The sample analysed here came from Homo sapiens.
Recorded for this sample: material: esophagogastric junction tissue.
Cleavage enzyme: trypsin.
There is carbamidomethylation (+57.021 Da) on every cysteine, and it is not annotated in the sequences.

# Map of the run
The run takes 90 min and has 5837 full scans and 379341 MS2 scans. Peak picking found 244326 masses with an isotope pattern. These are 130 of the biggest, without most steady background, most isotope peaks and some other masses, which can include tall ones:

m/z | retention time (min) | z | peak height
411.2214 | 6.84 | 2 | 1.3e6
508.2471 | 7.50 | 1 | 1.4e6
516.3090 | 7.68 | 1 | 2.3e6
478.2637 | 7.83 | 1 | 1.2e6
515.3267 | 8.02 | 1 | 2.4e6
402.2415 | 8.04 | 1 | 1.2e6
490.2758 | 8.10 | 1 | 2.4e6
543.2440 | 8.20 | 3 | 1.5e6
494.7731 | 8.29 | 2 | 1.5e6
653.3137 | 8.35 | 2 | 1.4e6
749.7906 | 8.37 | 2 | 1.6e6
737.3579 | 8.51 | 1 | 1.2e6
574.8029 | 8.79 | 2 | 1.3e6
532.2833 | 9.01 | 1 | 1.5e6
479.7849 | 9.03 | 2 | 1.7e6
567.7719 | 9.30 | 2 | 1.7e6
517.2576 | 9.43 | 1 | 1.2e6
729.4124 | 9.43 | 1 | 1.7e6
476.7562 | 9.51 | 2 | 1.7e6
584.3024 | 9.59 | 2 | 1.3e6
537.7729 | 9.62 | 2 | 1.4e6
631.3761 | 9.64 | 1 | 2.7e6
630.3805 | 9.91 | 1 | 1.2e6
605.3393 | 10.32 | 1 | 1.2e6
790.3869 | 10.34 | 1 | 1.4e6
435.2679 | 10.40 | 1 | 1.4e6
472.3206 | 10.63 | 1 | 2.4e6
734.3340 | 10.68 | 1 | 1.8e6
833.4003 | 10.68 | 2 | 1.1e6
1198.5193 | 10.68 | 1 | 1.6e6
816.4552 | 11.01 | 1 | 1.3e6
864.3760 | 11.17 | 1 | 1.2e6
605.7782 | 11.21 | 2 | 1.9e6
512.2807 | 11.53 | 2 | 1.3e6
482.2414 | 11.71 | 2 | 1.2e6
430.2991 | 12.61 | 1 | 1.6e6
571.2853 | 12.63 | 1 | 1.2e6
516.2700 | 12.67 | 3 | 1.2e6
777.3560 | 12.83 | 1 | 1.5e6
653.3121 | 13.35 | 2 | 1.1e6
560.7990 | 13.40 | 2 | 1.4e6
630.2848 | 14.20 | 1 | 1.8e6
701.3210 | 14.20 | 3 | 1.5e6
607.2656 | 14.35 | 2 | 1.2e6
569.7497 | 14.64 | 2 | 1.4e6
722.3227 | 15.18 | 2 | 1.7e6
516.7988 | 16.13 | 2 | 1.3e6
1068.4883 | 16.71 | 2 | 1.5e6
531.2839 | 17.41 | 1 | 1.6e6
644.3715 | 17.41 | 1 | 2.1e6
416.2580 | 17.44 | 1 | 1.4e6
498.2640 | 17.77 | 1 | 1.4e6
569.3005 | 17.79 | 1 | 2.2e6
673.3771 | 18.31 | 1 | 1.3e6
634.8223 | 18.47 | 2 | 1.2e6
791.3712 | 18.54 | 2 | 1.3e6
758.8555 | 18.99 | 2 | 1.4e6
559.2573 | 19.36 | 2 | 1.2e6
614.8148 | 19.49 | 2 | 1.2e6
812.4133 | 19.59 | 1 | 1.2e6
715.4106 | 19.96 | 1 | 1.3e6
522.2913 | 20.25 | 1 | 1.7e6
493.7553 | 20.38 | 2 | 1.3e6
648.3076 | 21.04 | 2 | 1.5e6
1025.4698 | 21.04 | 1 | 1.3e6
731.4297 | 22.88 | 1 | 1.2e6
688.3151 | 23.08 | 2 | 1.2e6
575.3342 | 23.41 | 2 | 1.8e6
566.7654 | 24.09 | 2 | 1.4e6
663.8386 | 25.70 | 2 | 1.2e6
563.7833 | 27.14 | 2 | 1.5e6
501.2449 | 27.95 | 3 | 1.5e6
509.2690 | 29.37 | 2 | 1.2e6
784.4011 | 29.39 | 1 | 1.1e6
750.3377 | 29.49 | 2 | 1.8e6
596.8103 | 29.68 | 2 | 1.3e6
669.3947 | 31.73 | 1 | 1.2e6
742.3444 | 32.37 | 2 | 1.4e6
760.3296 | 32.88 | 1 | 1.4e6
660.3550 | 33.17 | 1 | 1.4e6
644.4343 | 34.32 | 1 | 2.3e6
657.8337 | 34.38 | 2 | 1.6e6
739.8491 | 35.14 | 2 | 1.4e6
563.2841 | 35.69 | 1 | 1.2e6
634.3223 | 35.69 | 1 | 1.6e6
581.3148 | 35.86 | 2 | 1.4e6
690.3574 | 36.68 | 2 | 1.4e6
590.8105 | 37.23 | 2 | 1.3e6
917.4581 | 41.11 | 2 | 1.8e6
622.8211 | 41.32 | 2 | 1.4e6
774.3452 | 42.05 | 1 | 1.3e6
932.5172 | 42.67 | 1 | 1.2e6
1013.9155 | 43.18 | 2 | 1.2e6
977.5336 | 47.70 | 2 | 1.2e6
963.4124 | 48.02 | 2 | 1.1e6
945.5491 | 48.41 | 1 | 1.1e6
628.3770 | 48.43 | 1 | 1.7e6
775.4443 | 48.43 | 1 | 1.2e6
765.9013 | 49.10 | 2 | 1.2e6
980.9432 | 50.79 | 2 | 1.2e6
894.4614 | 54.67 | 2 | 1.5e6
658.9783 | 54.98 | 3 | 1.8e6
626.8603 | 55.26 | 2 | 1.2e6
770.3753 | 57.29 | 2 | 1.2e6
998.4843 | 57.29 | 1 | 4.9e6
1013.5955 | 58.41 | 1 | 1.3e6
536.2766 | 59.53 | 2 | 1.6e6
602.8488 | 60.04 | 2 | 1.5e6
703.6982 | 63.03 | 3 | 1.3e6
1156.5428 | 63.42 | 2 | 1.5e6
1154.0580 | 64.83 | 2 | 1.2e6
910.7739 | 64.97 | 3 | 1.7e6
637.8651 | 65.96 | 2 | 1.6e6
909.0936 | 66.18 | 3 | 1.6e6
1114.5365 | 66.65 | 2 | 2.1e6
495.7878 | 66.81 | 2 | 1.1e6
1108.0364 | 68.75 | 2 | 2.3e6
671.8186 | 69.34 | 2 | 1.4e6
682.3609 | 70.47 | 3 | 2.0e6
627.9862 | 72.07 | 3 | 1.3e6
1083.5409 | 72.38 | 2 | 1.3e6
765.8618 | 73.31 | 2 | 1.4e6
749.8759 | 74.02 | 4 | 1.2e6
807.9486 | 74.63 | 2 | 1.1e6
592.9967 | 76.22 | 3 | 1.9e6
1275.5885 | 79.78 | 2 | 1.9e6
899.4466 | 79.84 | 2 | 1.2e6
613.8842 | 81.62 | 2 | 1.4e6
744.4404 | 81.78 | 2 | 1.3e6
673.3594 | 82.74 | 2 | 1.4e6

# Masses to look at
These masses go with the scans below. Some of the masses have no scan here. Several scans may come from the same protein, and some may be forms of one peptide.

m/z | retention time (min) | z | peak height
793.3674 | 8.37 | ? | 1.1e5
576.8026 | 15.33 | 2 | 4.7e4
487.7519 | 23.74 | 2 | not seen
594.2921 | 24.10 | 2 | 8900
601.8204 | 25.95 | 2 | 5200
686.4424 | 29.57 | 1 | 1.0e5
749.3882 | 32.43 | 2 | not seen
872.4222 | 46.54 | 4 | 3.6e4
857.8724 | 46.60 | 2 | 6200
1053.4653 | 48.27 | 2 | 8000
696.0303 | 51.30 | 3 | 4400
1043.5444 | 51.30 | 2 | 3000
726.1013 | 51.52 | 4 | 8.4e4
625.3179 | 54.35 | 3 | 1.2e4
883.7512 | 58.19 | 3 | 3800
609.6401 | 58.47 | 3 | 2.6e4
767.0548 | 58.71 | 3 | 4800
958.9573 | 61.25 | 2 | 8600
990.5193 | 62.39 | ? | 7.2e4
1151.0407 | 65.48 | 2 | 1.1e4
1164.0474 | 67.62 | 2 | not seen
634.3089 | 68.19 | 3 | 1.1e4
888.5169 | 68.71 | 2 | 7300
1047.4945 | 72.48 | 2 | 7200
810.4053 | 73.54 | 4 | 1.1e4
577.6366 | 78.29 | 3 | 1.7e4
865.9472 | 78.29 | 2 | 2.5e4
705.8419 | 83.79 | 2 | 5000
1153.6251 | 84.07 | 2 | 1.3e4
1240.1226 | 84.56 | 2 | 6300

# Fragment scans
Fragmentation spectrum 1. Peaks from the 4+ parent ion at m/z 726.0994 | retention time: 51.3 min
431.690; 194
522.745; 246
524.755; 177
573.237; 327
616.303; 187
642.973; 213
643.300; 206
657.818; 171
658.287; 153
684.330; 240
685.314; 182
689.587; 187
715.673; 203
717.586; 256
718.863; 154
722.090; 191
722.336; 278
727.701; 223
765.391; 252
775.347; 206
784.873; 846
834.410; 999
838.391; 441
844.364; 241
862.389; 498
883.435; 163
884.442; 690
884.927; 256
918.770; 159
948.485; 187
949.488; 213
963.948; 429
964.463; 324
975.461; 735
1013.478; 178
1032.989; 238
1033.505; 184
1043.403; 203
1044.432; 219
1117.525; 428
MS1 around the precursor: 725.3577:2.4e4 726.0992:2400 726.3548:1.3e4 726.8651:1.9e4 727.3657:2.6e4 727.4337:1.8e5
Hits:
- FQFHNTSICVVNSHLAAHIEEYER, 0.90
Fragment assignments:
431.690; 194 <b(7)++>
522.745; 246 <?>
524.755; 177 <?>
573.237; 327 <?>
616.303; 187 <?>
642.973; 213 <b(17)+++>
643.300; 206 <?>
657.818; 171 <?>
658.287; 153 <?>
684.330; 240 <y(11)++>
685.314; 182 <?>
689.587; 187 <?>
715.673; 203 <?>
717.586; 256 <?>
718.863; 154 <y(12)-H2O++>
722.090; 191 <?>
722.336; 278 <?>
727.701; 223 <?>
765.391; 252 <?>
775.347; 206 <b(6)+>
784.873; 846 <y(13)++>
834.410; 999 <y(14)++>
838.391; 441 <y(6)+>
844.364; 241 <b(7)-H2O+>
862.389; 498 <b(7)+>
883.435; 163 <?>
884.442; 690 <?>
884.927; 256 <?>
918.770; 159 <y(23)+++>
948.485; 187 <?>
949.488; 213 <?>
963.948; 429 <y(16)++>
964.463; 324 <?>
975.461; 735 <b(8)+>
1013.478; 178 <?>
1032.989; 238 <?>
1033.505; 184 <?>
1043.403; 203 <?>
1044.432; 219 <?>
1117.525; 428 <y(9)+>

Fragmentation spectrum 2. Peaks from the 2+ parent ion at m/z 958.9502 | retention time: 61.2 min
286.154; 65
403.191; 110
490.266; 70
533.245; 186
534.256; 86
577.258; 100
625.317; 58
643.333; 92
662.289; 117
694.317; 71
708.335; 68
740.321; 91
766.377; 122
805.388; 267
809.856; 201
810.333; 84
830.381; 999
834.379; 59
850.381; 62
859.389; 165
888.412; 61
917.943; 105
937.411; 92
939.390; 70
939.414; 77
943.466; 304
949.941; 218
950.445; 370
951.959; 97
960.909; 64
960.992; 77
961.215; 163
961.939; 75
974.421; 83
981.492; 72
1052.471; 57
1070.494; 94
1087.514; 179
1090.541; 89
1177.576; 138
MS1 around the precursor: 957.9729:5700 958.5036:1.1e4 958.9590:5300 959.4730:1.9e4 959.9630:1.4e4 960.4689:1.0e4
Hits:
- QATFEYSFIPAEPM(ox)GGR, 0.90
- QATFEYSFIPAEP(ox)MGGR, 0.10
The peaks do not settle the modification site.
Fragment assignments, assuming the first:
286.154; 65 <?>
403.191; 110 <?>
490.266; 70 <?>
533.245; 186 <y(5)+>
534.256; 86 <?>
577.258; 100 <b(5)+>
625.317; 58 <?>
643.333; 92 <?>
662.289; 117 <y(6)+>
694.317; 71 <?>
708.335; 68 <?>
740.321; 91 <b(6)+>
766.377; 122 <y(8)-CH4SO+>
805.388; 267 <?>
809.856; 201 <?>
810.333; 84 <b(7)-NH3+>
830.381; 999 <y(8)+>
834.379; 59 <?>
850.381; 62 <y(15)-H2O++>
859.389; 165 <y(15)++>
888.412; 61 <?>
917.943; 105 <?>
937.411; 92 <?>
939.390; 70 <?>
939.414; 77 <?>
943.466; 304 <y(9)+>
949.941; 218 <parent-H2O++>
950.445; 370 <parent-NH3++>
951.959; 97 <?>
960.909; 64 <?>
960.992; 77 <?>
961.215; 163 <?>
961.939; 75 <?>
974.421; 83 <b(8)+>
981.492; 72 <?>
1052.471; 57 <?>
1070.494; 94 <b(9)-NH3+>
1087.514; 179 <b(9)+>
1090.541; 89 <y(10)+>
1177.576; 138 <y(11)+>

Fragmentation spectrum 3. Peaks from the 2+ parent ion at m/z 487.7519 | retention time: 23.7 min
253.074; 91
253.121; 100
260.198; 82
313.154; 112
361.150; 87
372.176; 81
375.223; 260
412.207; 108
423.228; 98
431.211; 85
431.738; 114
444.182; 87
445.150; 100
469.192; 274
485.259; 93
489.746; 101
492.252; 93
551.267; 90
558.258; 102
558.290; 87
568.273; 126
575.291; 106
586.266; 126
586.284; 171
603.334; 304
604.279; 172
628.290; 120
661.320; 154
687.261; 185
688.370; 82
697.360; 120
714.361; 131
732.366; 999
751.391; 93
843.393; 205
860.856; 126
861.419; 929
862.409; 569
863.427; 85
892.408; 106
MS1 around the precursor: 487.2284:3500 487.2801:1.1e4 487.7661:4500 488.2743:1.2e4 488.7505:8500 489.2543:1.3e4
Hits:
- IEELDVEK, 0.95
Fragment assignments:
253.074; 91 <?>
253.121; 100 <?>
260.198; 82 <?>
313.154; 112 <?>
361.150; 87 <?>
372.176; 81 <b(3)+>
375.223; 260 <y(3)+>
412.207; 108 <?>
423.228; 98 <?>
431.211; 85 <y(7)++>
431.738; 114 <?>
444.182; 87 <?>
445.150; 100 <?>
469.192; 274 <?>
485.259; 93 <b(4)+>
489.746; 101 <?>
492.252; 93 <?>
551.267; 90 <?>
558.258; 102 <?>
558.290; 87 <?>
568.273; 126 <?>
575.291; 106 <?>
586.266; 126 <?>
586.284; 171 <?>
603.334; 304 <y(5)+>
604.279; 172 <?>
628.290; 120 <?>
661.320; 154 <?>
687.261; 185 <?>
688.370; 82 <?>
697.360; 120 <?>
714.361; 131 <y(6)-H2O+>
732.366; 999 <?>
751.391; 93 <?>
843.393; 205 <?>
860.856; 126 <?>
861.419; 929 <y(7)+>
862.409; 569 <?>
863.427; 85 <?>
892.408; 106 <?>

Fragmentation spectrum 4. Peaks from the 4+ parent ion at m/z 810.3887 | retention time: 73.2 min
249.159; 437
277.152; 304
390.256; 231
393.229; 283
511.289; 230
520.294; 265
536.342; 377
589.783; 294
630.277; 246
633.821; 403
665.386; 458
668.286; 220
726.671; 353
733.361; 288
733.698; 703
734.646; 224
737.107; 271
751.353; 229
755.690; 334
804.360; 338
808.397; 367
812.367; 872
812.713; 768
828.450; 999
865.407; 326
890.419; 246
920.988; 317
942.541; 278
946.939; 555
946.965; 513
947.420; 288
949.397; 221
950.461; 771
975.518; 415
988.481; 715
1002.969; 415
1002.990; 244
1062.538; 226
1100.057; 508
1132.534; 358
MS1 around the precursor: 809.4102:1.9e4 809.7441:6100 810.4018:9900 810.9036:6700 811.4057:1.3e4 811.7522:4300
Hits:
- YLNPSSGQWGQHHVSVGGLGDSFYEYLLK, 0.90
Fragment assignments:
249.159; 437 <a(2)+>
277.152; 304 <b(2)+>
390.256; 231 <?>
393.229; 283 <?>
511.289; 230 <?>
520.294; 265 <?>
536.342; 377 <y(4)+>
589.783; 294 <?>
630.277; 246 <?>
633.821; 403 <?>
665.386; 458 <y(5)+>
668.286; 220 <?>
726.671; 353 <?>
733.361; 288 <?>
733.698; 703 <?>
734.646; 224 <?>
737.107; 271 <?>
751.353; 229 <?>
755.690; 334 <?>
804.360; 338 <?>
808.397; 367 <?>
812.367; 872 <?>
812.713; 768 <?>
828.450; 999 <y(6)+>
865.407; 326 <?>
890.419; 246 <?>
920.988; 317 <?>
942.541; 278 <?>
946.939; 555 <?>
946.965; 513 <?>
947.420; 288 <?>
949.397; 221 <?>
950.461; 771 <?>
975.518; 415 <y(7)+>
988.481; 715 <?>
1002.969; 415 <?>
1002.990; 244 <b(19)++>
1062.538; 226 <y(8)+>
1100.057; 508 <?>
1132.534; 358 <b(22)++>

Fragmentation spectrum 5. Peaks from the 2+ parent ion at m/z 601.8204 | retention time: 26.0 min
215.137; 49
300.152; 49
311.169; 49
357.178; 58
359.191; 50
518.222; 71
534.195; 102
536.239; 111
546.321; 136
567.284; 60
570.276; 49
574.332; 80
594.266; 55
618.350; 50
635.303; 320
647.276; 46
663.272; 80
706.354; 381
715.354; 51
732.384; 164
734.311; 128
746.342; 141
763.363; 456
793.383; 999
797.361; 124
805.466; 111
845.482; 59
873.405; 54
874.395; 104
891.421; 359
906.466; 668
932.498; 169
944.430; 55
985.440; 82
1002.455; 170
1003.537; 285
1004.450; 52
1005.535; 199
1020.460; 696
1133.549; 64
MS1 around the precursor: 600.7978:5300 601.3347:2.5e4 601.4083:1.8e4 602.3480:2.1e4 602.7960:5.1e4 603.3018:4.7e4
Hits:
- AQASLNSGVDLK, 0.90
Fragment assignments:
215.137; 49 <?>
300.152; 49 <?>
311.169; 49 <?>
357.178; 58 <?>
359.191; 50 <?>
518.222; 71 <?>
534.195; 102 <?>
536.239; 111 <?>
546.321; 136 <?>
567.284; 60 <b(6)-H2O+>
570.276; 49 <?>
574.332; 80 <?>
594.266; 55 <?>
618.350; 50 <y(6)+>
635.303; 320 <?>
647.276; 46 <?>
663.272; 80 <?>
706.354; 381 <?>
715.354; 51 <y(7)-NH3+>
732.384; 164 <y(7)+>
734.311; 128 <?>
746.342; 141 <?>
763.363; 456 <?>
793.383; 999 <?>
797.361; 124 <?>
805.466; 111 <?>
845.482; 59 <y(8)+>
873.405; 54 <?>
874.395; 104 <?>
891.421; 359 <?>
906.466; 668 <?>
932.498; 169 <y(9)+>
944.430; 55 <?>
985.440; 82 <?>
1002.455; 170 <?>
1003.537; 285 <y(10)+>
1004.450; 52 <?>
1005.535; 199 <?>
1020.460; 696 <?>
1133.549; 64 <?>
Probable co-eluting peptide: ALEQQVEEMK (2+, m/z 602.80): y(4)+ 536.239, y(5)+ 635.303, y(6)+ 763.363, y(7)+ 891.421, y(8)+ 1020.460, y(9)+ 1133.549

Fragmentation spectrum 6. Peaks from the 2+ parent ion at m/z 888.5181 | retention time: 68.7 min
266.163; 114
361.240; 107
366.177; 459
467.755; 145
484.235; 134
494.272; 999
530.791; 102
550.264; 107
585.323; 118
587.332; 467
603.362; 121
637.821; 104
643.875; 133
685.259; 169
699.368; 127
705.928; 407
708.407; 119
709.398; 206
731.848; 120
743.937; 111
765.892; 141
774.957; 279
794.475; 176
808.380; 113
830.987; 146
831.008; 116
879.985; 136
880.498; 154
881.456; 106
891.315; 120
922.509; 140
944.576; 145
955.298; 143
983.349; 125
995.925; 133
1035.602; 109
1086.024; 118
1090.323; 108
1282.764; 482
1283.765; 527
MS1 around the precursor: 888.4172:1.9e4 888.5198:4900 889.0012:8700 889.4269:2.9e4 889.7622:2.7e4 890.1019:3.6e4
Hits:
- DLHKPIQEVIIELTK, 0.99
Fragment assignments:
266.163; 114 <HK internal>
361.240; 107 <y(3)+>
366.177; 459 <b(3)+>
467.755; 145 <?>
484.235; 134 <?>
494.272; 999 <b(4)+>
530.791; 102 <b(9)++>
550.264; 107 <?>
585.323; 118 <?>
587.332; 467 <b(10)++>
603.362; 121 <y(5)+>
637.821; 104 <?>
643.875; 133 <b(11)++>
685.259; 169 <?>
699.368; 127 <?>
705.928; 407 <y(12)++>
708.407; 119 <b(12)++>
709.398; 206 <?>
731.848; 120 <?>
743.937; 111 <?>
765.892; 141 <?>
774.957; 279 <?>
794.475; 176 <?>
808.380; 113 <?>
830.987; 146 <?>
831.008; 116 <y(14)++>
879.985; 136 <?>
880.498; 154 <?>
881.456; 106 <?>
891.315; 120 <?>
922.509; 140 <?>
944.576; 145 <y(8)+>
955.298; 143 <?>
983.349; 125 <?>
995.925; 133 <?>
1035.602; 109 <?>
1086.024; 118 <?>
1090.323; 108 <?>
1282.764; 482 <y(11)+>
1283.765; 527 <y(11)+ 13C>

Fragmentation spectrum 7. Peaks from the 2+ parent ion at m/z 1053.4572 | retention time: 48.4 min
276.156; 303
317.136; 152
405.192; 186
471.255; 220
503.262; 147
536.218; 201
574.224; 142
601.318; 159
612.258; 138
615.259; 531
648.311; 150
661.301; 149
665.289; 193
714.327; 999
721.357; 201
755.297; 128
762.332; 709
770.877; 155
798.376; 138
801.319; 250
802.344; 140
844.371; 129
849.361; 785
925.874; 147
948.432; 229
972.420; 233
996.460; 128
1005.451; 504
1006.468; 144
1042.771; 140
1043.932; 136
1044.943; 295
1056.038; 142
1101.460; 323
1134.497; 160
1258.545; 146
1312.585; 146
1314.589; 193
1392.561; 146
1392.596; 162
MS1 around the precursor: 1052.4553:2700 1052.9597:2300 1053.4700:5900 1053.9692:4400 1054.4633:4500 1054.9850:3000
Hits:
- DEIQEVEEEGVSPMEEEK, 0.99
Fragment assignments:
276.156; 303 <y(2)+>
317.136; 152 <?>
405.192; 186 <y(3)+>
471.255; 220 <?>
503.262; 147 <?>
536.218; 201 <?>
574.224; 142 <?>
601.318; 159 <?>
612.258; 138 <?>
615.259; 531 <b(5)+>
648.311; 150 <?>
661.301; 149 <?>
665.289; 193 <y(5)+>
714.327; 999 <b(6)+>
721.357; 201 <?>
755.297; 128 <?>
762.332; 709 <y(6)+>
770.877; 155 <?>
798.376; 138 <?>
801.319; 250 <?>
802.344; 140 <y(14)-NH3++>
844.371; 129 <?>
849.361; 785 <y(7)+>
925.874; 147 <?>
948.432; 229 <y(8)+>
972.420; 233 <b(8)+>
996.460; 128 <?>
1005.451; 504 <y(9)+>
1006.468; 144 <?>
1042.771; 140 <?>
1043.932; 136 <?>
1044.943; 295 <parent-NH3++>
1056.038; 142 <?>
1101.460; 323 <b(9)+>
1134.497; 160 <y(10)+>
1258.545; 146 <?>
1312.585; 146 <?>
1314.589; 193 <?>
1392.561; 146 <?>
1392.596; 162 <y(12)+>

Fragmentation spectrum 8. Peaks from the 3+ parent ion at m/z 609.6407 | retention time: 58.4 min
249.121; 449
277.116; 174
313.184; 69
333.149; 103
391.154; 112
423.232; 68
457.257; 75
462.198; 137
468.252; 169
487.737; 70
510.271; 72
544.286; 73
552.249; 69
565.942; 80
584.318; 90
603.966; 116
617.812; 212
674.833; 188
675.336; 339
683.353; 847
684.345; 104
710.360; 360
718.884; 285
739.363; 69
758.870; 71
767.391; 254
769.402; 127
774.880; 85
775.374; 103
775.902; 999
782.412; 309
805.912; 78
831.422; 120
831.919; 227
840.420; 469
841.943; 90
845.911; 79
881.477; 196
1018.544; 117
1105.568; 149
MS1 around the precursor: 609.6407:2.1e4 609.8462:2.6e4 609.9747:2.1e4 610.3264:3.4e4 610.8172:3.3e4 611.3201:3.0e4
Hits: none found

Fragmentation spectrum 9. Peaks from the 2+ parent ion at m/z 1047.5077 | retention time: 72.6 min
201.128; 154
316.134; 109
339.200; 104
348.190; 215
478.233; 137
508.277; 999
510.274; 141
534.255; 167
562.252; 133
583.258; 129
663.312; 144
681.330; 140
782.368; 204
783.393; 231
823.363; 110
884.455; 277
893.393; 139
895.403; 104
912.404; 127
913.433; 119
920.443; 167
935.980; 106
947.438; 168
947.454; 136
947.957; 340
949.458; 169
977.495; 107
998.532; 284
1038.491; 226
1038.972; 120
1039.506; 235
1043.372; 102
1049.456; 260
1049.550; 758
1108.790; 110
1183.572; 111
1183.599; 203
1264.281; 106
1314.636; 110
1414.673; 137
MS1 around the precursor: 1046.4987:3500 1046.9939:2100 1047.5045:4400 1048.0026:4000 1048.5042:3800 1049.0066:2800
Hits:
- TVFEGFTEGELTFQPTYK, 0.99
Fragment assignments:
201.128; 154 <?>
316.134; 109 <?>
339.200; 104 <?>
348.190; 215 <b(3)+>
478.233; 137 <?>
508.277; 999 <y(4)+>
510.274; 141 <?>
534.255; 167 <b(5)+>
562.252; 133 <?>
583.258; 129 <?>
663.312; 144 <b(6)-H2O+>
681.330; 140 <b(6)+>
782.368; 204 <b(7)+>
783.393; 231 <y(6)+>
823.363; 110 <?>
884.455; 277 <y(7)+>
893.393; 139 <b(8)-H2O+>
895.403; 104 <?>
912.404; 127 <?>
913.433; 119 <?>
920.443; 167 <?>
935.980; 106 <?>
947.438; 168 <?>
947.454; 136 <y(16)++>
947.957; 340 <?>
949.458; 169 <?>
977.495; 107 <?>
998.532; 284 <?>
1038.491; 226 <parent-H2O++>
1038.972; 120 <?>
1039.506; 235 <?>
1043.372; 102 <?>
1049.456; 260 <?>
1049.550; 758 <?>
1108.790; 110 <?>
1183.572; 111 <?>
1183.599; 203 <y(10)+>
1264.281; 106 <?>
1314.636; 110 <?>
1414.673; 137 <?>

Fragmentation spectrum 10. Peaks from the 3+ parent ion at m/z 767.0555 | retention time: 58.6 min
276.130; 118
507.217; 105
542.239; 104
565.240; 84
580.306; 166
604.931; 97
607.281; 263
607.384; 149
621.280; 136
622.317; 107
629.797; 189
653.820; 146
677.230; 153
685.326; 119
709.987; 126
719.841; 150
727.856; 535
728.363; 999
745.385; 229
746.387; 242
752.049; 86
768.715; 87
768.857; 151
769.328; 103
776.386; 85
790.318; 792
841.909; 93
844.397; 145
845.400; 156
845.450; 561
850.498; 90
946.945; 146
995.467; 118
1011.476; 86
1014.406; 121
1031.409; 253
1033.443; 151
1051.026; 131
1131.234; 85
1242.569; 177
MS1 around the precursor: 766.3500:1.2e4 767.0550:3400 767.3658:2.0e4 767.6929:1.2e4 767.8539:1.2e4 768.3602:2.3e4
Hits:
- VTYRPLDPDNYDKDLSFIK, 0.90
Fragment assignments:
276.130; 118 <?>
507.217; 105 <?>
542.239; 104 <?>
565.240; 84 <?>
580.306; 166 <?>
604.931; 97 <?>
607.281; 263 <?>
607.384; 149 <y(5)+>
621.280; 136 <?>
622.317; 107 <?>
629.797; 189 <?>
653.820; 146 <?>
677.230; 153 <?>
685.326; 119 <?>
709.987; 126 <?>
719.841; 150 <?>
727.856; 535 <y(12)++>
728.363; 999 <?>
745.385; 229 <?>
746.387; 242 <?>
752.049; 86 <?>
768.715; 87 <?>
768.857; 151 <?>
769.328; 103 <?>
776.386; 85 <?>
790.318; 792 <?>
841.909; 93 <y(14)++>
844.397; 145 <?>
845.400; 156 <?>
845.450; 561 <b(7)+>
850.498; 90 <y(7)+>
946.945; 146 <b(16)++>
995.467; 118 <?>
1011.476; 86 <b(17)-H2O++>
1014.406; 121 <?>
1031.409; 253 <?>
1033.443; 151 <?>
1051.026; 131 <?>
1131.234; 85 <?>
1242.569; 177 <?>

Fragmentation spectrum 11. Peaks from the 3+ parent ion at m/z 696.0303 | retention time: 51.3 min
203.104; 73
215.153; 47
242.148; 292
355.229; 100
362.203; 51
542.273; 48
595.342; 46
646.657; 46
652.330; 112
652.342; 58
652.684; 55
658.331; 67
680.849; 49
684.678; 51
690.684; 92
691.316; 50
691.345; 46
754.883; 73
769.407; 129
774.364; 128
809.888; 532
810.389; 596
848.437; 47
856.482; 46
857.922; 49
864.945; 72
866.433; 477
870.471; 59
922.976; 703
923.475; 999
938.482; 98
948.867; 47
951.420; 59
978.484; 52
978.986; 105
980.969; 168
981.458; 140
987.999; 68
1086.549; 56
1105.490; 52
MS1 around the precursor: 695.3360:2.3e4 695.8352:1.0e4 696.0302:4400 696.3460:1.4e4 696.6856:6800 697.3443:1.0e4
Hits:
- IQIIATSLCHTDATVIDSK, 0.90
Fragment assignments:
203.104; 73 <?>
215.153; 47 <?>
242.148; 292 <b(2)+>
355.229; 100 <b(3)+>
362.203; 51 <?>
542.273; 48 <?>
595.342; 46 <?>
646.657; 46 <?>
652.330; 112 <?>
652.342; 58 <?>
652.684; 55 <?>
658.331; 67 <?>
680.849; 49 <?>
684.678; 51 <?>
690.684; 92 <?>
691.316; 50 <?>
691.345; 46 <?>
754.883; 73 <b(14)-NH3++>
769.407; 129 <?>
774.364; 128 <y(14)++>
809.888; 532 <y(15)++>
810.389; 596 <y(15)++ 13C>
848.437; 47 <y(8)+>
856.482; 46 <?>
857.922; 49 <y(16)-NH3++>
864.945; 72 <?>
866.433; 477 <y(16)++>
870.471; 59 <?>
922.976; 703 <y(17)++>
923.475; 999 <y(17)++ 13C>
938.482; 98 <?>
948.867; 47 <?>
951.420; 59 <?>
978.484; 52 <y(18)-NH3++>
978.986; 105 <y(18)-NH3++ 13C>
980.969; 168 <?>
981.458; 140 <?>
987.999; 68 <?>
1086.549; 56 <y(10)+>
1105.490; 52 <?>

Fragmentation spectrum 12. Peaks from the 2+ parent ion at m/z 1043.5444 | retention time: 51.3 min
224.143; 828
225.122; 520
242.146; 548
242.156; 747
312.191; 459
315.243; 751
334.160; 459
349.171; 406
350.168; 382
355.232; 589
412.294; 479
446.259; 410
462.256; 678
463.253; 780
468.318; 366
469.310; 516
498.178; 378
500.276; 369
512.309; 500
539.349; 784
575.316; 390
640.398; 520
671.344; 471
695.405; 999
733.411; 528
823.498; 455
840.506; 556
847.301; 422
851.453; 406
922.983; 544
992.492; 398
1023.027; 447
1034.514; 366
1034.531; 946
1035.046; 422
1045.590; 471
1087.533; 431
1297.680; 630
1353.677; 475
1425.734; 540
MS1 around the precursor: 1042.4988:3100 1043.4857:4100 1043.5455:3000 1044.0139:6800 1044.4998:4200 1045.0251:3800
Same neutral mass as scan 11, at another charge and at about the same time. Recurring here: that scan's b(2)+, b(3)+ and y(17)++.
Hits:
- IQIIATSLCHTDATVIDSK, 0.99
Fragment assignments:
224.143; 828 <b(2)-H2O+>
225.122; 520 <b(2)-NH3+>
242.146; 548 <b(2)+>
242.156; 747 <?>
312.191; 459 <?>
315.243; 751 <?>
334.160; 459 <?>
349.171; 406 <y(3)+>
350.168; 382 <?>
355.232; 589 <b(3)+>
412.294; 479 <?>
446.259; 410 <?>
462.256; 678 <y(4)+>
463.253; 780 <?>
468.318; 366 <b(4)+>
469.310; 516 <?>
498.178; 378 <?>
500.276; 369 <?>
512.309; 500 <?>
539.349; 784 <b(5)+>
575.316; 390 <?>
640.398; 520 <b(6)+>
671.344; 471 <?>
695.405; 999 <?>
733.411; 528 <y(7)+>
823.498; 455 <b(8)-NH3+>
840.506; 556 <b(8)+>
847.301; 422 <?>
851.453; 406 <?>
922.983; 544 <y(17)++>
992.492; 398 <?>
1023.027; 447 <?>
1034.514; 366 <?>
1034.531; 946 <parent-H2O++>
1035.046; 422 <parent-NH3++>
1045.590; 471 <?>
1087.533; 431 <?>
1297.680; 630 <?>
1353.677; 475 <b(12)+>
1425.734; 540 <?>

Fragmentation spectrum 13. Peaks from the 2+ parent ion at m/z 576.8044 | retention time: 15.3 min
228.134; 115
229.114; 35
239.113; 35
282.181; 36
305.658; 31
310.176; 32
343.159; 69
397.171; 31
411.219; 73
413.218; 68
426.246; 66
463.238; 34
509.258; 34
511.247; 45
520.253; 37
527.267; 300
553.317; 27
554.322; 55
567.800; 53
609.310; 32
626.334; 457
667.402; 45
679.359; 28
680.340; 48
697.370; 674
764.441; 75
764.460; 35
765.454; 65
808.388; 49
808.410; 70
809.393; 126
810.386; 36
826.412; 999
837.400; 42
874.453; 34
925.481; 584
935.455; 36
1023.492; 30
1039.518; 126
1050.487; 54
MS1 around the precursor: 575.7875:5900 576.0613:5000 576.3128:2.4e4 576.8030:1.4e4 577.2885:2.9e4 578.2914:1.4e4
Hits:
- LNVEAVNTHR, 0.99
Fragment assignments:
228.134; 115 <b(2)+>
229.114; 35 <?>
239.113; 35 <TH internal>
282.181; 36 <?>
305.658; 31 <?>
310.176; 32 <b(3)-NH3+>
343.159; 69 <NVE internal>
397.171; 31 <?>
411.219; 73 <?>
413.218; 68 <y(3)+>
426.246; 66 <?>
463.238; 34 <y(8)++>
509.258; 34 <y(4)-H2O+>
511.247; 45 <?>
520.253; 37 <?>
527.267; 300 <y(4)+>
553.317; 27 <?>
554.322; 55 <?>
567.800; 53 <parent-H2O++>
609.310; 32 <y(5)-NH3+>
626.334; 457 <y(5)+>
667.402; 45 <?>
679.359; 28 <y(6)-H2O+>
680.340; 48 <y(6)-NH3+>
697.370; 674 <y(6)+>
764.441; 75 <?>
764.460; 35 <?>
765.454; 65 <?>
808.388; 49 <?>
808.410; 70 <y(7)-H2O+>
809.393; 126 <y(7)-NH3+>
810.386; 36 <?>
826.412; 999 <y(7)+>
837.400; 42 <?>
874.453; 34 <?>
925.481; 584 <y(8)+>
935.455; 36 <?>
1023.492; 30 <?>
1039.518; 126 <y(9)+>
1050.487; 54 <?>

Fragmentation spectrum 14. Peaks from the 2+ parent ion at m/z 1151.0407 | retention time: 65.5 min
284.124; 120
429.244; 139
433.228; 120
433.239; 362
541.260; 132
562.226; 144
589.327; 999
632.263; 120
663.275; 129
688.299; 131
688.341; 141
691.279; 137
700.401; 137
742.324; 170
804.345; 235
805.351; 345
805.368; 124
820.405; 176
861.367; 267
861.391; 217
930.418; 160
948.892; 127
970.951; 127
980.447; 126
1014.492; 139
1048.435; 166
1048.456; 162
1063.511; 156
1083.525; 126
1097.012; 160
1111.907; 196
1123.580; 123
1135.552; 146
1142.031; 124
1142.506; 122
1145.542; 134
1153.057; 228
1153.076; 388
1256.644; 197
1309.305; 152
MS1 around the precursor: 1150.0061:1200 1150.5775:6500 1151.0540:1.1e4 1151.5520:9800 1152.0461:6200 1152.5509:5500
Hits:
- AALDCTTAGWGSCTFIGVAAGSK, 0.60
Fragment assignments:
284.124; 120 <?>
429.244; 139 <?>
433.228; 120 <?>
433.239; 362 <y(5)+>
541.260; 132 <?>
562.226; 144 <?>
589.327; 999 <y(7)+>
632.263; 120 <b(6)+>
663.275; 129 <?>
688.299; 131 <?>
688.341; 141 <?>
691.279; 137 <?>
700.401; 137 <?>
742.324; 170 <?>
804.345; 235 <b(8)+>
805.351; 345 <?>
805.368; 124 <?>
820.405; 176 <?>
861.367; 267 <b(9)+>
861.391; 217 <?>
930.418; 160 <?>
948.892; 127 <?>
970.951; 127 <?>
980.447; 126 <?>
1014.492; 139 <?>
1048.435; 166 <?>
1048.456; 162 <?>
1063.511; 156 <?>
1083.525; 126 <?>
1097.012; 160 <?>
1111.907; 196 <?>
1123.580; 123 <?>
1135.552; 146 <?>
1142.031; 124 <?>
1142.506; 122 <parent-NH3++>
1145.542; 134 <?>
1153.057; 228 <?>
1153.076; 388 <?>
1256.644; 197 <?>
1309.305; 152 <?>

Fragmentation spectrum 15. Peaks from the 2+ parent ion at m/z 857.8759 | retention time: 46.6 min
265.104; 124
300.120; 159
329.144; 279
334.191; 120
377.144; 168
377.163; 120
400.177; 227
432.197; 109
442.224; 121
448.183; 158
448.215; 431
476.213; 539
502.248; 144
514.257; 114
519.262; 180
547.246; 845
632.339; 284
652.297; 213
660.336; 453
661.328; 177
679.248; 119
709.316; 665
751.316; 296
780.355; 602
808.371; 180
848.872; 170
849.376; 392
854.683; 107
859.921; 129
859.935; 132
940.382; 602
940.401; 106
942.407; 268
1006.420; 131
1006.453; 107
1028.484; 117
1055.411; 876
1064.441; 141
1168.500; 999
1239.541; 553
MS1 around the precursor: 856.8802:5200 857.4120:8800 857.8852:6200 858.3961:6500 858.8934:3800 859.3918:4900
Hits:
- GGVDFALDCAGGSETMK, 0.99
Fragment assignments:
265.104; 124 <?>
300.120; 159 <?>
329.144; 279 <b(4)+>
334.191; 120 <?>
377.144; 168 <?>
377.163; 120 <?>
400.177; 227 <?>
432.197; 109 <?>
442.224; 121 <?>
448.183; 158 <?>
448.215; 431 <a(5)+>
476.213; 539 <b(5)+>
502.248; 144 <?>
514.257; 114 <?>
519.262; 180 <?>
547.246; 845 <b(6)+>
632.339; 284 <a(7)+>
652.297; 213 <y(6)+>
660.336; 453 <b(7)+>
661.328; 177 <?>
679.248; 119 <?>
709.316; 665 <y(7)+>
751.316; 296 <y(14)++>
780.355; 602 <y(8)+>
808.371; 180 <?>
848.872; 170 <parent-H2O++>
849.376; 392 <?>
854.683; 107 <?>
859.921; 129 <?>
859.935; 132 <?>
940.382; 602 <y(9)+>
940.401; 106 <?>
942.407; 268 <?>
1006.420; 131 <b(10)+>
1006.453; 107 <?>
1028.484; 117 <?>
1055.411; 876 <y(10)+>
1064.441; 141 <?>
1168.500; 999 <y(11)+>
1239.541; 553 <y(12)+>

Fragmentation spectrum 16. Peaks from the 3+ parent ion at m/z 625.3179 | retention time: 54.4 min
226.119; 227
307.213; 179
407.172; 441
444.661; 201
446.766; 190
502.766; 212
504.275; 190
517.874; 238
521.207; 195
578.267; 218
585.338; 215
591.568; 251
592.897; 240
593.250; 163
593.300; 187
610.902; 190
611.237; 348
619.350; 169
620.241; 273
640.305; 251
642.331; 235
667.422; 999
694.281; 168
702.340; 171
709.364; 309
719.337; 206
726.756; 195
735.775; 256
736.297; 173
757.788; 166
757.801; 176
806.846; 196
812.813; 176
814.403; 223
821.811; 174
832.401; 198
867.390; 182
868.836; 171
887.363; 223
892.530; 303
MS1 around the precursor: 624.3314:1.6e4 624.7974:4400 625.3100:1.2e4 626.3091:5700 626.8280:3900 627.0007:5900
Hits:
- FVCLADEFPQPVRPAK, 0.70
Fragment assignments:
226.119; 227 <?>
307.213; 179 <?>
407.172; 441 <b(3)+>
444.661; 201 <?>
446.766; 190 <y(8)++>
502.766; 212 <?>
504.275; 190 <?>
517.874; 238 <?>
521.207; 195 <?>
578.267; 218 <?>
585.338; 215 <?>
591.568; 251 <?>
592.897; 240 <?>
593.250; 163 <?>
593.300; 187 <?>
610.902; 190 <?>
611.237; 348 <?>
619.350; 169 <?>
620.241; 273 <?>
640.305; 251 <?>
642.331; 235 <y(11)++>
667.422; 999 <y(6)+>
694.281; 168 <?>
702.340; 171 <?>
709.364; 309 <?>
719.337; 206 <?>
726.756; 195 <?>
735.775; 256 <?>
736.297; 173 <?>
757.788; 166 <?>
757.801; 176 <?>
806.846; 196 <?>
812.813; 176 <?>
814.403; 223 <y(14)++>
821.811; 174 <?>
832.401; 198 <?>
867.390; 182 <?>
868.836; 171 <?>
887.363; 223 <?>
892.530; 303 <y(8)+>

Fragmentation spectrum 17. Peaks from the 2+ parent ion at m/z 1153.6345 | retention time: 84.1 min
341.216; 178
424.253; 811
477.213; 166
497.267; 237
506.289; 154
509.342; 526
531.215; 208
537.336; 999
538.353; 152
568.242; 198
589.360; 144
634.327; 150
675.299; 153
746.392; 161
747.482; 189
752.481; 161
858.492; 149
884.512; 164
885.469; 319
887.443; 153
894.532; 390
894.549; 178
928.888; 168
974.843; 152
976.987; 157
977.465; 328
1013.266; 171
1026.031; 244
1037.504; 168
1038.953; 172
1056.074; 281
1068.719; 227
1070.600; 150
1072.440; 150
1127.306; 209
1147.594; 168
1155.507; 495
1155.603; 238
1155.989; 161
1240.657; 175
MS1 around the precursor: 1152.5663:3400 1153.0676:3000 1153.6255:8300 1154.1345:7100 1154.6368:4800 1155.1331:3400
Hits:
- PVGGLLPLFSSPAGGVLGGGLGGGGGR, 0.60
Fragment assignments:
341.216; 178 <GGLL internal>
424.253; 811 <b(5)+>
477.213; 166 <?>
497.267; 237 <?>
506.289; 154 <?>
509.342; 526 <a(6)+>
531.215; 208 <?>
537.336; 999 <b(6)+>
538.353; 152 <?>
568.242; 198 <?>
589.360; 144 <?>
634.327; 150 <?>
675.299; 153 <?>
746.392; 161 <?>
747.482; 189 <b(8)+>
752.481; 161 <?>
858.492; 149 <?>
884.512; 164 <?>
885.469; 319 <y(21)++>
887.443; 153 <?>
894.532; 390 <?>
894.549; 178 <b(9)+>
928.888; 168 <?>
974.843; 152 <?>
976.987; 157 <?>
977.465; 328 <?>
1013.266; 171 <?>
1026.031; 244 <?>
1037.504; 168 <?>
1038.953; 172 <?>
1056.074; 281 <?>
1068.719; 227 <?>
1070.600; 150 <?>
1072.440; 150 <?>
1127.306; 209 <?>
1147.594; 168 <?>
1155.507; 495 <?>
1155.603; 238 <?>
1155.989; 161 <?>
1240.657; 175 <?>

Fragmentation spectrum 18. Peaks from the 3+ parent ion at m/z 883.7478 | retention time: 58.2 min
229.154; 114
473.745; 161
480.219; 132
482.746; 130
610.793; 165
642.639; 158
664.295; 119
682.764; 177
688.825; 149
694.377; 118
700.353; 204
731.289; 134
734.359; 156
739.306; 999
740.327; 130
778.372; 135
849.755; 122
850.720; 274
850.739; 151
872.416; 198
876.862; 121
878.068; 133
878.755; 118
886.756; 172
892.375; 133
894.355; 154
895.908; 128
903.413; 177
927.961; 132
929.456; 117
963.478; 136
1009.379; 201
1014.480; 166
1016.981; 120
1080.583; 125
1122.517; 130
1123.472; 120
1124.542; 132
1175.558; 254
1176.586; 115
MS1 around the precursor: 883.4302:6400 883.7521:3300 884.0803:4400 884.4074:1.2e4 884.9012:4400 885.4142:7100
Hits:
- HYTVYPPPHQVFTWTQMCDIK at M+1, 0.35
Fragment assignments:
229.154; 114 <?>
473.745; 161 <?>
480.219; 132 <?>
482.746; 130 <?>
610.793; 165 <b(10)++>
642.639; 158 <?>
664.295; 119 <?>
682.764; 177 <?>
688.825; 149 <?>
694.377; 118 <?>
700.353; 204 <?>
731.289; 134 <?>
734.359; 156 <?>
739.306; 999 <?>
740.327; 130 <?>
778.372; 135 <?>
849.755; 122 <?>
850.720; 274 <?>
850.739; 151 <?>
872.416; 198 <?>
876.862; 121 <?>
878.068; 133 <?>
878.755; 118 <?>
886.756; 172 <?>
892.375; 133 <?>
894.355; 154 <?>
895.908; 128 <y(14)++>
903.413; 177 <?>
927.961; 132 <b(15)++>
929.456; 117 <?>
963.478; 136 <?>
1009.379; 201 <?>
1014.480; 166 <?>
1016.981; 120 <?>
1080.583; 125 <?>
1122.517; 130 <?>
1123.472; 120 <?>
1124.542; 132 <?>
1175.558; 254 <?>
1176.586; 115 <?>

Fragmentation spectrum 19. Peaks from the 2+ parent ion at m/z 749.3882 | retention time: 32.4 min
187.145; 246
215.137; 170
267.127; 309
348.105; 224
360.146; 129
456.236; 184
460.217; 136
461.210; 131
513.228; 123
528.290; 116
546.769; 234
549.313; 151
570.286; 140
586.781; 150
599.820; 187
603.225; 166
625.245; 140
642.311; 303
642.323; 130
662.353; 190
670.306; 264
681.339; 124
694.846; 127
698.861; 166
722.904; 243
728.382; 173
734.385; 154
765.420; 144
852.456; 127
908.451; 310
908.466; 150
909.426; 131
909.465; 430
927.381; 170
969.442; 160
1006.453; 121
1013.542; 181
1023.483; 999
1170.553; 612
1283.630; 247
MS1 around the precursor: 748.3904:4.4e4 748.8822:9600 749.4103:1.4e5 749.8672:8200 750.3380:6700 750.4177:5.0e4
Hits:
- TLIFDGSTNPAHPK, 0.99
Fragment assignments:
187.145; 246 <a(2)+>
215.137; 170 <b(2)+>
267.127; 309 <?>
348.105; 224 <?>
360.146; 129 <?>
456.236; 184 <?>
460.217; 136 <?>
461.210; 131 <?>
513.228; 123 <?>
528.290; 116 <?>
546.769; 234 <?>
549.313; 151 <y(5)+>
570.286; 140 <?>
586.781; 150 <?>
599.820; 187 <?>
603.225; 166 <?>
625.245; 140 <?>
642.311; 303 <?>
642.323; 130 <y(12)++>
662.353; 190 <?>
670.306; 264 <?>
681.339; 124 <?>
694.846; 127 <?>
698.861; 166 <y(13)++>
722.904; 243 <?>
728.382; 173 <?>
734.385; 154 <b(7)+>
765.420; 144 <?>
852.456; 127 <?>
908.451; 310 <?>
908.466; 150 <y(9)+>
909.426; 131 <?>
909.465; 430 <?>
927.381; 170 <?>
969.442; 160 <?>
1006.453; 121 <y(10)-NH3+>
1013.542; 181 <?>
1023.483; 999 <y(10)+>
1170.553; 612 <y(11)+>
1283.630; 247 <y(12)+>

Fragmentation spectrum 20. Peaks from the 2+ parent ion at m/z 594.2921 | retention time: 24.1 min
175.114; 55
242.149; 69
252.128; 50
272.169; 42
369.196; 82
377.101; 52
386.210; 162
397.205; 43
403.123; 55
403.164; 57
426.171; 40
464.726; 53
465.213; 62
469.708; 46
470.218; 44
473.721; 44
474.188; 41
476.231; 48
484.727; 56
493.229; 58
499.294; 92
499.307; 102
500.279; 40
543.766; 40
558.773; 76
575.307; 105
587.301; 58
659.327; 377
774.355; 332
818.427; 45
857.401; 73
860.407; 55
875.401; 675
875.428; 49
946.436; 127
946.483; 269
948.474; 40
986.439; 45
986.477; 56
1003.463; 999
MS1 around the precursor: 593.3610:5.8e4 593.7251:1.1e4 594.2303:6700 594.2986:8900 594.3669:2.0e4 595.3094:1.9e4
Hits:
- ALGATDCLNPR, 0.99
Fragment assignments:
175.114; 55 <?>
242.149; 69 <b(3)+>
252.128; 50 <?>
272.169; 42 <y(2)+>
369.196; 82 <?>
377.101; 52 <?>
386.210; 162 <y(3)+>
397.205; 43 <?>
403.123; 55 <?>
403.164; 57 <?>
426.171; 40 <?>
464.726; 53 <?>
465.213; 62 <y(8)-NH3++>
469.708; 46 <?>
470.218; 44 <?>
473.721; 44 <y(8)++>
474.188; 41 <?>
476.231; 48 <?>
484.727; 56 <?>
493.229; 58 <y(9)-H2O++>
499.294; 92 <y(4)+>
499.307; 102 <?>
500.279; 40 <?>
543.766; 40 <?>
558.773; 76 <y(10)++>
575.307; 105 <?>
587.301; 58 <?>
659.327; 377 <y(5)+>
774.355; 332 <y(6)+>
818.427; 45 <?>
857.401; 73 <y(7)-H2O+>
860.407; 55 <?>
875.401; 675 <y(7)+>
875.428; 49 <?>
946.436; 127 <y(8)+>
946.483; 269 <?>
948.474; 40 <?>
986.439; 45 <y(9)-NH3+>
986.477; 56 <?>
1003.463; 999 <y(9)+>

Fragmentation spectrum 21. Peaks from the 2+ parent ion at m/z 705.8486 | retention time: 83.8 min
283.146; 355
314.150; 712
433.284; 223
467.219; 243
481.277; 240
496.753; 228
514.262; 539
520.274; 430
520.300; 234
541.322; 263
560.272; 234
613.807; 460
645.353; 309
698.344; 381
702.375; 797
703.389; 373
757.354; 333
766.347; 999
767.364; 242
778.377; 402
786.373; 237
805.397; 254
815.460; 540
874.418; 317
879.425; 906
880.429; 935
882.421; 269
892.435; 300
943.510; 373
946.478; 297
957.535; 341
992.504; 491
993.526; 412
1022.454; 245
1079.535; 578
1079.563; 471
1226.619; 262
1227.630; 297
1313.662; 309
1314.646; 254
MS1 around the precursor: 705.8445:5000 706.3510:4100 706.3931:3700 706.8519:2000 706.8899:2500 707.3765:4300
Hits:
- PSFSLLMDMLEK, 0.99
Fragment assignments:
283.146; 355 <?>
314.150; 712 <b(3)-H2O+>
433.284; 223 <?>
467.219; 243 <?>
481.277; 240 <?>
496.753; 228 <y(8)++>
514.262; 539 <b(5)-H2O+>
520.274; 430 <y(4)+>
520.300; 234 <?>
541.322; 263 <?>
560.272; 234 <?>
613.807; 460 <y(10)++>
645.353; 309 <b(6)+>
698.344; 381 <?>
702.375; 797 <?>
703.389; 373 <?>
757.354; 333 <?>
766.347; 999 <y(6)+>
767.364; 242 <?>
778.377; 402 <?>
786.373; 237 <?>
805.397; 254 <?>
815.460; 540 <?>
874.418; 317 <?>
879.425; 906 <y(7)+>
880.429; 935 <y(7)+ 13C>
882.421; 269 <?>
892.435; 300 <?>
943.510; 373 <?>
946.478; 297 <?>
957.535; 341 <?>
992.504; 491 <y(8)+>
993.526; 412 <?>
1022.454; 245 <b(9)+>
1079.535; 578 <y(9)+>
1079.563; 471 <?>
1226.619; 262 <y(10)+>
1227.630; 297 <y(10)+ 13C>
1313.662; 309 <?>
1314.646; 254 <?>

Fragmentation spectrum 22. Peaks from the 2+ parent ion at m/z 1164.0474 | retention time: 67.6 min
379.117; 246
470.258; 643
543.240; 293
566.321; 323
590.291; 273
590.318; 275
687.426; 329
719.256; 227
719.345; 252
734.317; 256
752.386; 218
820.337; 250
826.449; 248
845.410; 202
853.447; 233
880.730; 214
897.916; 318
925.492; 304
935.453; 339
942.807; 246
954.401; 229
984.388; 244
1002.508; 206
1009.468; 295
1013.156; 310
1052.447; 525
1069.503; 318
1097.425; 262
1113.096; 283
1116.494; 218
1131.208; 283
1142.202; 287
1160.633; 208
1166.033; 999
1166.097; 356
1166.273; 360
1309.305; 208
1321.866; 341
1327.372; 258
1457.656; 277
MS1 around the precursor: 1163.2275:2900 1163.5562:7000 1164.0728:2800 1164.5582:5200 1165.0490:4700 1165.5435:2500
Hits:
- ILNEIDAGVCEEMTYAEIEK, 0.60
Fragment assignments:
379.117; 246 <?>
470.258; 643 <b(4)+>
543.240; 293 <?>
566.321; 323 <b(5)-NH3+>
590.291; 273 <?>
590.318; 275 <?>
687.426; 329 <?>
719.256; 227 <?>
719.345; 252 <?>
734.317; 256 <?>
752.386; 218 <y(6)+>
820.337; 250 <?>
826.449; 248 <?>
845.410; 202 <?>
853.447; 233 <y(7)+>
880.730; 214 <?>
897.916; 318 <?>
925.492; 304 <b(9)+>
935.453; 339 <?>
942.807; 246 <?>
954.401; 229 <?>
984.388; 244 <?>
1002.508; 206 <?>
1009.468; 295 <?>
1013.156; 310 <?>
1052.447; 525 <?>
1069.503; 318 <?>
1097.425; 262 <?>
1113.096; 283 <?>
1116.494; 218 <?>
1131.208; 283 <?>
1142.202; 287 <?>
1160.633; 208 <?>
1166.033; 999 <?>
1166.097; 356 <?>
1166.273; 360 <?>
1309.305; 208 <?>
1321.866; 341 <?>
1327.372; 258 <?>
1457.656; 277 <b(13)-NH3+>

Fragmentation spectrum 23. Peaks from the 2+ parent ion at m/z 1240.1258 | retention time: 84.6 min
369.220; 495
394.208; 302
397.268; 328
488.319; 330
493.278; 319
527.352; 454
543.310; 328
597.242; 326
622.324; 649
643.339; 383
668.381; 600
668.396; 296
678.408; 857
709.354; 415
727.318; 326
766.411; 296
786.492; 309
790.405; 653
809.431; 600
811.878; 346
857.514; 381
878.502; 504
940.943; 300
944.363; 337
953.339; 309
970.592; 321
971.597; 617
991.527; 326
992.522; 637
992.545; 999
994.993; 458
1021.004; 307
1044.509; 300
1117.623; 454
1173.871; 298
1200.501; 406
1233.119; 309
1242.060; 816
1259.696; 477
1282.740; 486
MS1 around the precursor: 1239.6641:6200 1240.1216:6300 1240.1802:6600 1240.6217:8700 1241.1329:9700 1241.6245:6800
Hits:
- VFFVESVCDDPDVIAANILEVK, 0.90
Fragment assignments:
369.220; 495 <?>
394.208; 302 <b(3)+>
397.268; 328 <?>
488.319; 330 <?>
493.278; 319 <b(4)+>
527.352; 454 <?>
543.310; 328 <?>
597.242; 326 <?>
622.324; 649 <b(5)+>
643.339; 383 <?>
668.381; 600 <?>
668.396; 296 <?>
678.408; 857 <?>
709.354; 415 <b(6)+>
727.318; 326 <?>
766.411; 296 <?>
786.492; 309 <?>
790.405; 653 <b(7)-H2O+>
809.431; 600 <?>
811.878; 346 <?>
857.514; 381 <y(8)+>
878.502; 504 <?>
940.943; 300 <?>
944.363; 337 <?>
953.339; 309 <?>
970.592; 321 <y(9)+>
971.597; 617 <?>
991.527; 326 <?>
992.522; 637 <?>
992.545; 999 <?>
994.993; 458 <?>
1021.004; 307 <?>
1044.509; 300 <?>
1117.623; 454 <?>
1173.871; 298 <?>
1200.501; 406 <?>
1233.119; 309 <?>
1242.060; 816 <?>
1259.696; 477 <?>
1282.740; 486 <?>

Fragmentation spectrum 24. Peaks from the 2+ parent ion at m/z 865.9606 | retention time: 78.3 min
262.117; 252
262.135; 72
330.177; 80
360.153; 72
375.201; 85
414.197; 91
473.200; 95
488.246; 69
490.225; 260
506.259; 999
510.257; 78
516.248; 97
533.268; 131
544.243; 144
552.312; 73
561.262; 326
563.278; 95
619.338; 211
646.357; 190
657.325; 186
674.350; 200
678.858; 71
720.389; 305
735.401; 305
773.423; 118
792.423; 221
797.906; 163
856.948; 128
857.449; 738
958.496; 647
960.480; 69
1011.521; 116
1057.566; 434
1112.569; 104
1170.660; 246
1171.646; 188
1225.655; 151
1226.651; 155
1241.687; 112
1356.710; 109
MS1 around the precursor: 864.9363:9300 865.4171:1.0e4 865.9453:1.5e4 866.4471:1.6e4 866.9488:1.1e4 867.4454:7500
Hits:
- FNLDALVTHTLPFDK, 0.99
Fragment assignments:
262.117; 252 <b(2)+>
262.135; 72 <y(2)+>
330.177; 80 <?>
360.153; 72 <PFD internal>
375.201; 85 <b(3)+>
414.197; 91 <NLDA internal>
473.200; 95 <b(4)-NH3+>
488.246; 69 <y(4)-H2O+>
490.225; 260 <b(4)+>
506.259; 999 <y(4)+>
510.257; 78 <?>
516.248; 97 <?>
533.268; 131 <a(5)+>
544.243; 144 <b(5)-NH3+>
552.312; 73 <?>
561.262; 326 <b(5)+>
563.278; 95 <?>
619.338; 211 <y(5)+>
646.357; 190 <a(6)+>
657.325; 186 <b(6)-NH3+>
674.350; 200 <b(6)+>
678.858; 71 <y(12)++>
720.389; 305 <y(6)+>
735.401; 305 <?>
773.423; 118 <b(7)+>
792.423; 221 <y(14)++>
797.906; 163 <?>
856.948; 128 <parent-H2O++>
857.449; 738 <y(7)+>
958.496; 647 <y(8)+>
960.480; 69 <?>
1011.521; 116 <b(9)+>
1057.566; 434 <y(9)+>
1112.569; 104 <b(10)+>
1170.660; 246 <y(10)+>
1171.646; 188 <?>
1225.655; 151 <b(11)+>
1226.651; 155 <b(11)+ 13C>
1241.687; 112 <y(11)+>
1356.710; 109 <y(12)+>

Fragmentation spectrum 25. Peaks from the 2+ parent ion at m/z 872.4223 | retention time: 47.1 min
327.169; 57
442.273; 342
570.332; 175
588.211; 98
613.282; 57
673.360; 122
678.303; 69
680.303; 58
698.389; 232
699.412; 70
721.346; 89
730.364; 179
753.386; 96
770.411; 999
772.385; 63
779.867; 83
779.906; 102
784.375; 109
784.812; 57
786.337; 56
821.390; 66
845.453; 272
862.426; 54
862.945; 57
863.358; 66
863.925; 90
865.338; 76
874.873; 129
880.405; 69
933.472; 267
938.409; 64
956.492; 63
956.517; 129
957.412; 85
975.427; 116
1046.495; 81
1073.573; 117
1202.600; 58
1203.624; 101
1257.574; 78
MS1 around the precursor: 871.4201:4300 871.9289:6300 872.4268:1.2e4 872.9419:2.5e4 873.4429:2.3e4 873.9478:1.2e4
Hits:
- N(deam)AVQQEDLFQQPGLR, 0.35
- NAVQQ(deam)EDLFQQPGLR, 0.25
- NAVQ(deam)QEDLFQQPGLR, 0.25
- NAVQQEDLFQQPGLR at M+1, 0.05
Fragment assignments, assuming the first:
327.169; 57 <?>
442.273; 342 <y(4)+>
570.332; 175 <y(5)+>
588.211; 98 <?>
613.282; 57 <?>
673.360; 122 <?>
678.303; 69 <?>
680.303; 58 <?>
698.389; 232 <y(6)+>
699.412; 70 <?>
721.346; 89 <y(12)-NH3++>
730.364; 179 <?>
753.386; 96 <?>
770.411; 999 <y(13)-H2O++>
772.385; 63 <?>
779.867; 83 <?>
779.906; 102 <?>
784.375; 109 <?>
784.812; 57 <?>
786.337; 56 <b(7)+>
821.390; 66 <?>
845.453; 272 <y(7)+>
862.426; 54 <?>
862.945; 57 <?>
863.358; 66 <?>
863.925; 90 <parent-NH3++>
865.338; 76 <?>
874.873; 129 <?>
880.405; 69 <?>
933.472; 267 <?>
938.409; 64 <?>
956.492; 63 <?>
956.517; 129 <?>
957.412; 85 <?>
975.427; 116 <?>
1046.495; 81 <b(9)+>
1073.573; 117 <y(9)+>
1202.600; 58 <y(10)+>
1203.624; 101 <?>
1257.574; 78 <?>

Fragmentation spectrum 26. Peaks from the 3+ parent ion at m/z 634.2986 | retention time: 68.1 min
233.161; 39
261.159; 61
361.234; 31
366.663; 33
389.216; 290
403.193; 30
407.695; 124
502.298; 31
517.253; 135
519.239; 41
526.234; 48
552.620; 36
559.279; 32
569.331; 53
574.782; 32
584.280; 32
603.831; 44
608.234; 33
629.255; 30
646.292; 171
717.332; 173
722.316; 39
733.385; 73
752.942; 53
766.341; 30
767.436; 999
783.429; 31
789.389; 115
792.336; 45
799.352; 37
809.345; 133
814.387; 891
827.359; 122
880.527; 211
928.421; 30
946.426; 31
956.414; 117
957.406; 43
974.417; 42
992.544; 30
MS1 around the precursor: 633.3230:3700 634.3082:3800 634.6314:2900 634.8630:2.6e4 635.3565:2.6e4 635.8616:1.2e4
Compared with scan 2, the neutral mass is about 16.01 Da lighter. The peaks in common include that scan's b(8)+. Shifted by that mass: scan 2's y(6)+ to 646.292, y(8)+ to 814.387.
Hits:
- QATFEYSFIPAEPMGGR, 0.90
Fragment assignments:
233.161; 39 <?>
261.159; 61 <FI internal>
361.234; 31 <?>
366.663; 33 <?>
389.216; 290 <?>
403.193; 30 <?>
407.695; 124 <y(8)++>
502.298; 31 <?>
517.253; 135 <y(5)+>
519.239; 41 <?>
526.234; 48 <PAEPM internal>
552.620; 36 <?>
559.279; 32 <?>
569.331; 53 <?>
574.782; 32 <?>
584.280; 32 <?>
603.831; 44 <?>
608.234; 33 <?>
629.255; 30 <?>
646.292; 171 <y(6)+>
717.332; 173 <y(7)+>
722.316; 39 <b(6)-H2O+>
733.385; 73 <?>
752.942; 53 <?>
766.341; 30 <?>
767.436; 999 <?>
783.429; 31 <?>
789.389; 115 <?>
792.336; 45 <?>
799.352; 37 <?>
809.345; 133 <b(7)-H2O+>
814.387; 891 <y(8)+>
827.359; 122 <b(7)+>
880.527; 211 <?>
928.421; 30 <?>
946.426; 31 <a(8)+>
956.414; 117 <b(8)-H2O+>
957.406; 43 <b(8)-NH3+>
974.417; 42 <b(8)+>
992.544; 30 <?>

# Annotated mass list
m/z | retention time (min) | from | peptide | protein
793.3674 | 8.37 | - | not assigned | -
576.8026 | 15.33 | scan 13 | LNVEAVNTHR | PFKFB2 (or a close relative)
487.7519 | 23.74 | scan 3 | IEELDVEK | INPP5B
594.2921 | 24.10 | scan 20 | ALGATDCLNPR | ADH4
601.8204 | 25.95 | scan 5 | AQASLNSGVDLK | MOB3B
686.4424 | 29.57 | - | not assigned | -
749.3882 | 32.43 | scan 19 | TLIFDGSTNPAHPK | PDK2
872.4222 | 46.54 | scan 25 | N(deam)AVQQEDLFQQPGLR (modification uncertain) | INPP5B
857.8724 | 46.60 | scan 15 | GGVDFALDCAGGSETMK | ADH4
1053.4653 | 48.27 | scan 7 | DEIQEVEEEGVSPMEEEK | C11orf96
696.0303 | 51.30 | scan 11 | IQIIATSLCHTDATVIDSK | ADH4
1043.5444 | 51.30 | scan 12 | IQIIATSLCHTDATVIDSK | ADH4
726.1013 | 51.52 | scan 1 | FQFHNTSICVVNSHLAAHIEEYER | INPP5B
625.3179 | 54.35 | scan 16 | FVCLADEFPQPVRPAK (uncertain) | C11orf96, if the peptide is right
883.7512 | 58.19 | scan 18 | HYTVYPPPHQVFTWTQMCDIK at M+1 (only a guess) | UNG, if the peptide is right
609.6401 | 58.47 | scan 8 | not assigned | -
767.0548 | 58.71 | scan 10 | VTYRPLDPDNYDKDLSFIK | PFKFB2
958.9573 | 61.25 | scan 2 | QATFEYSFIPAEPM(ox)GGR (site uncertain) | SSR1
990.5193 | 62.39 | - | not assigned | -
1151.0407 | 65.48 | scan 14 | AALDCTTAGWGSCTFIGVAAGSK (uncertain) | ADH4, if the peptide is right
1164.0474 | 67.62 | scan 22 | ILNEIDAGVCEEMTYAEIEK (uncertain) | PFKFB2, if the peptide is right
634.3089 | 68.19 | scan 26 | QATFEYSFIPAEPMGGR | SSR1
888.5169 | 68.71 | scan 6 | DLHKPIQEVIIELTK | ADH4
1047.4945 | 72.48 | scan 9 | TVFEGFTEGELTFQPTYK | INPP5B
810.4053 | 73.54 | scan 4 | YLNPSSGQWGQHHVSVGGLGDSFYEYLLK | MAN1A1
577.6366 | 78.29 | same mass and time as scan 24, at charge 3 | FNLDALVTHTLPFDK | ADH4
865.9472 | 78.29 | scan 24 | FNLDALVTHTLPFDK | ADH4
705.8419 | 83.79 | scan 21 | PSFSLLMDMLEK | KSR1
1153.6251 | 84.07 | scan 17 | PVGGLLPLFSSPAGGVLGGGLGGGGGR (uncertain) | MAN1A1, if the peptide is right
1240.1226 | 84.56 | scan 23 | VFFVESVCDDPDVIAANILEVK | PFKFB2

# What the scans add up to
- Scans 1, 3, 9 and 25: 4 peptides of Type II inositol 1,4,5-trisphosphate 5-phosphatase (INPP5B, P32019). These scans cover residues 467-490, 532-539, 566-583 and 843-857 of its 993 residues.
- Scans 6, 11, 12, 15, 20 and 24: 5 peptides of All-trans-retinol dehydrogenase [NAD(+)] ADH4 (ADH4, P08319). These scans cover residues 39-57, 240-282 and 346-360 of its 380 residues. Scan 14 may belong here too.
- Scans 10, 13 and 23: 3 peptides of 6-phosphofructo-2-kinase/fructose-2,6-bisphosphatase 2 (PFKFB2, O60825). These scans cover residues 151-172, 199-217 and 437-446 of its 505 residues. 1 of the peptides could also come from a close relative. Scan 22 may belong here too.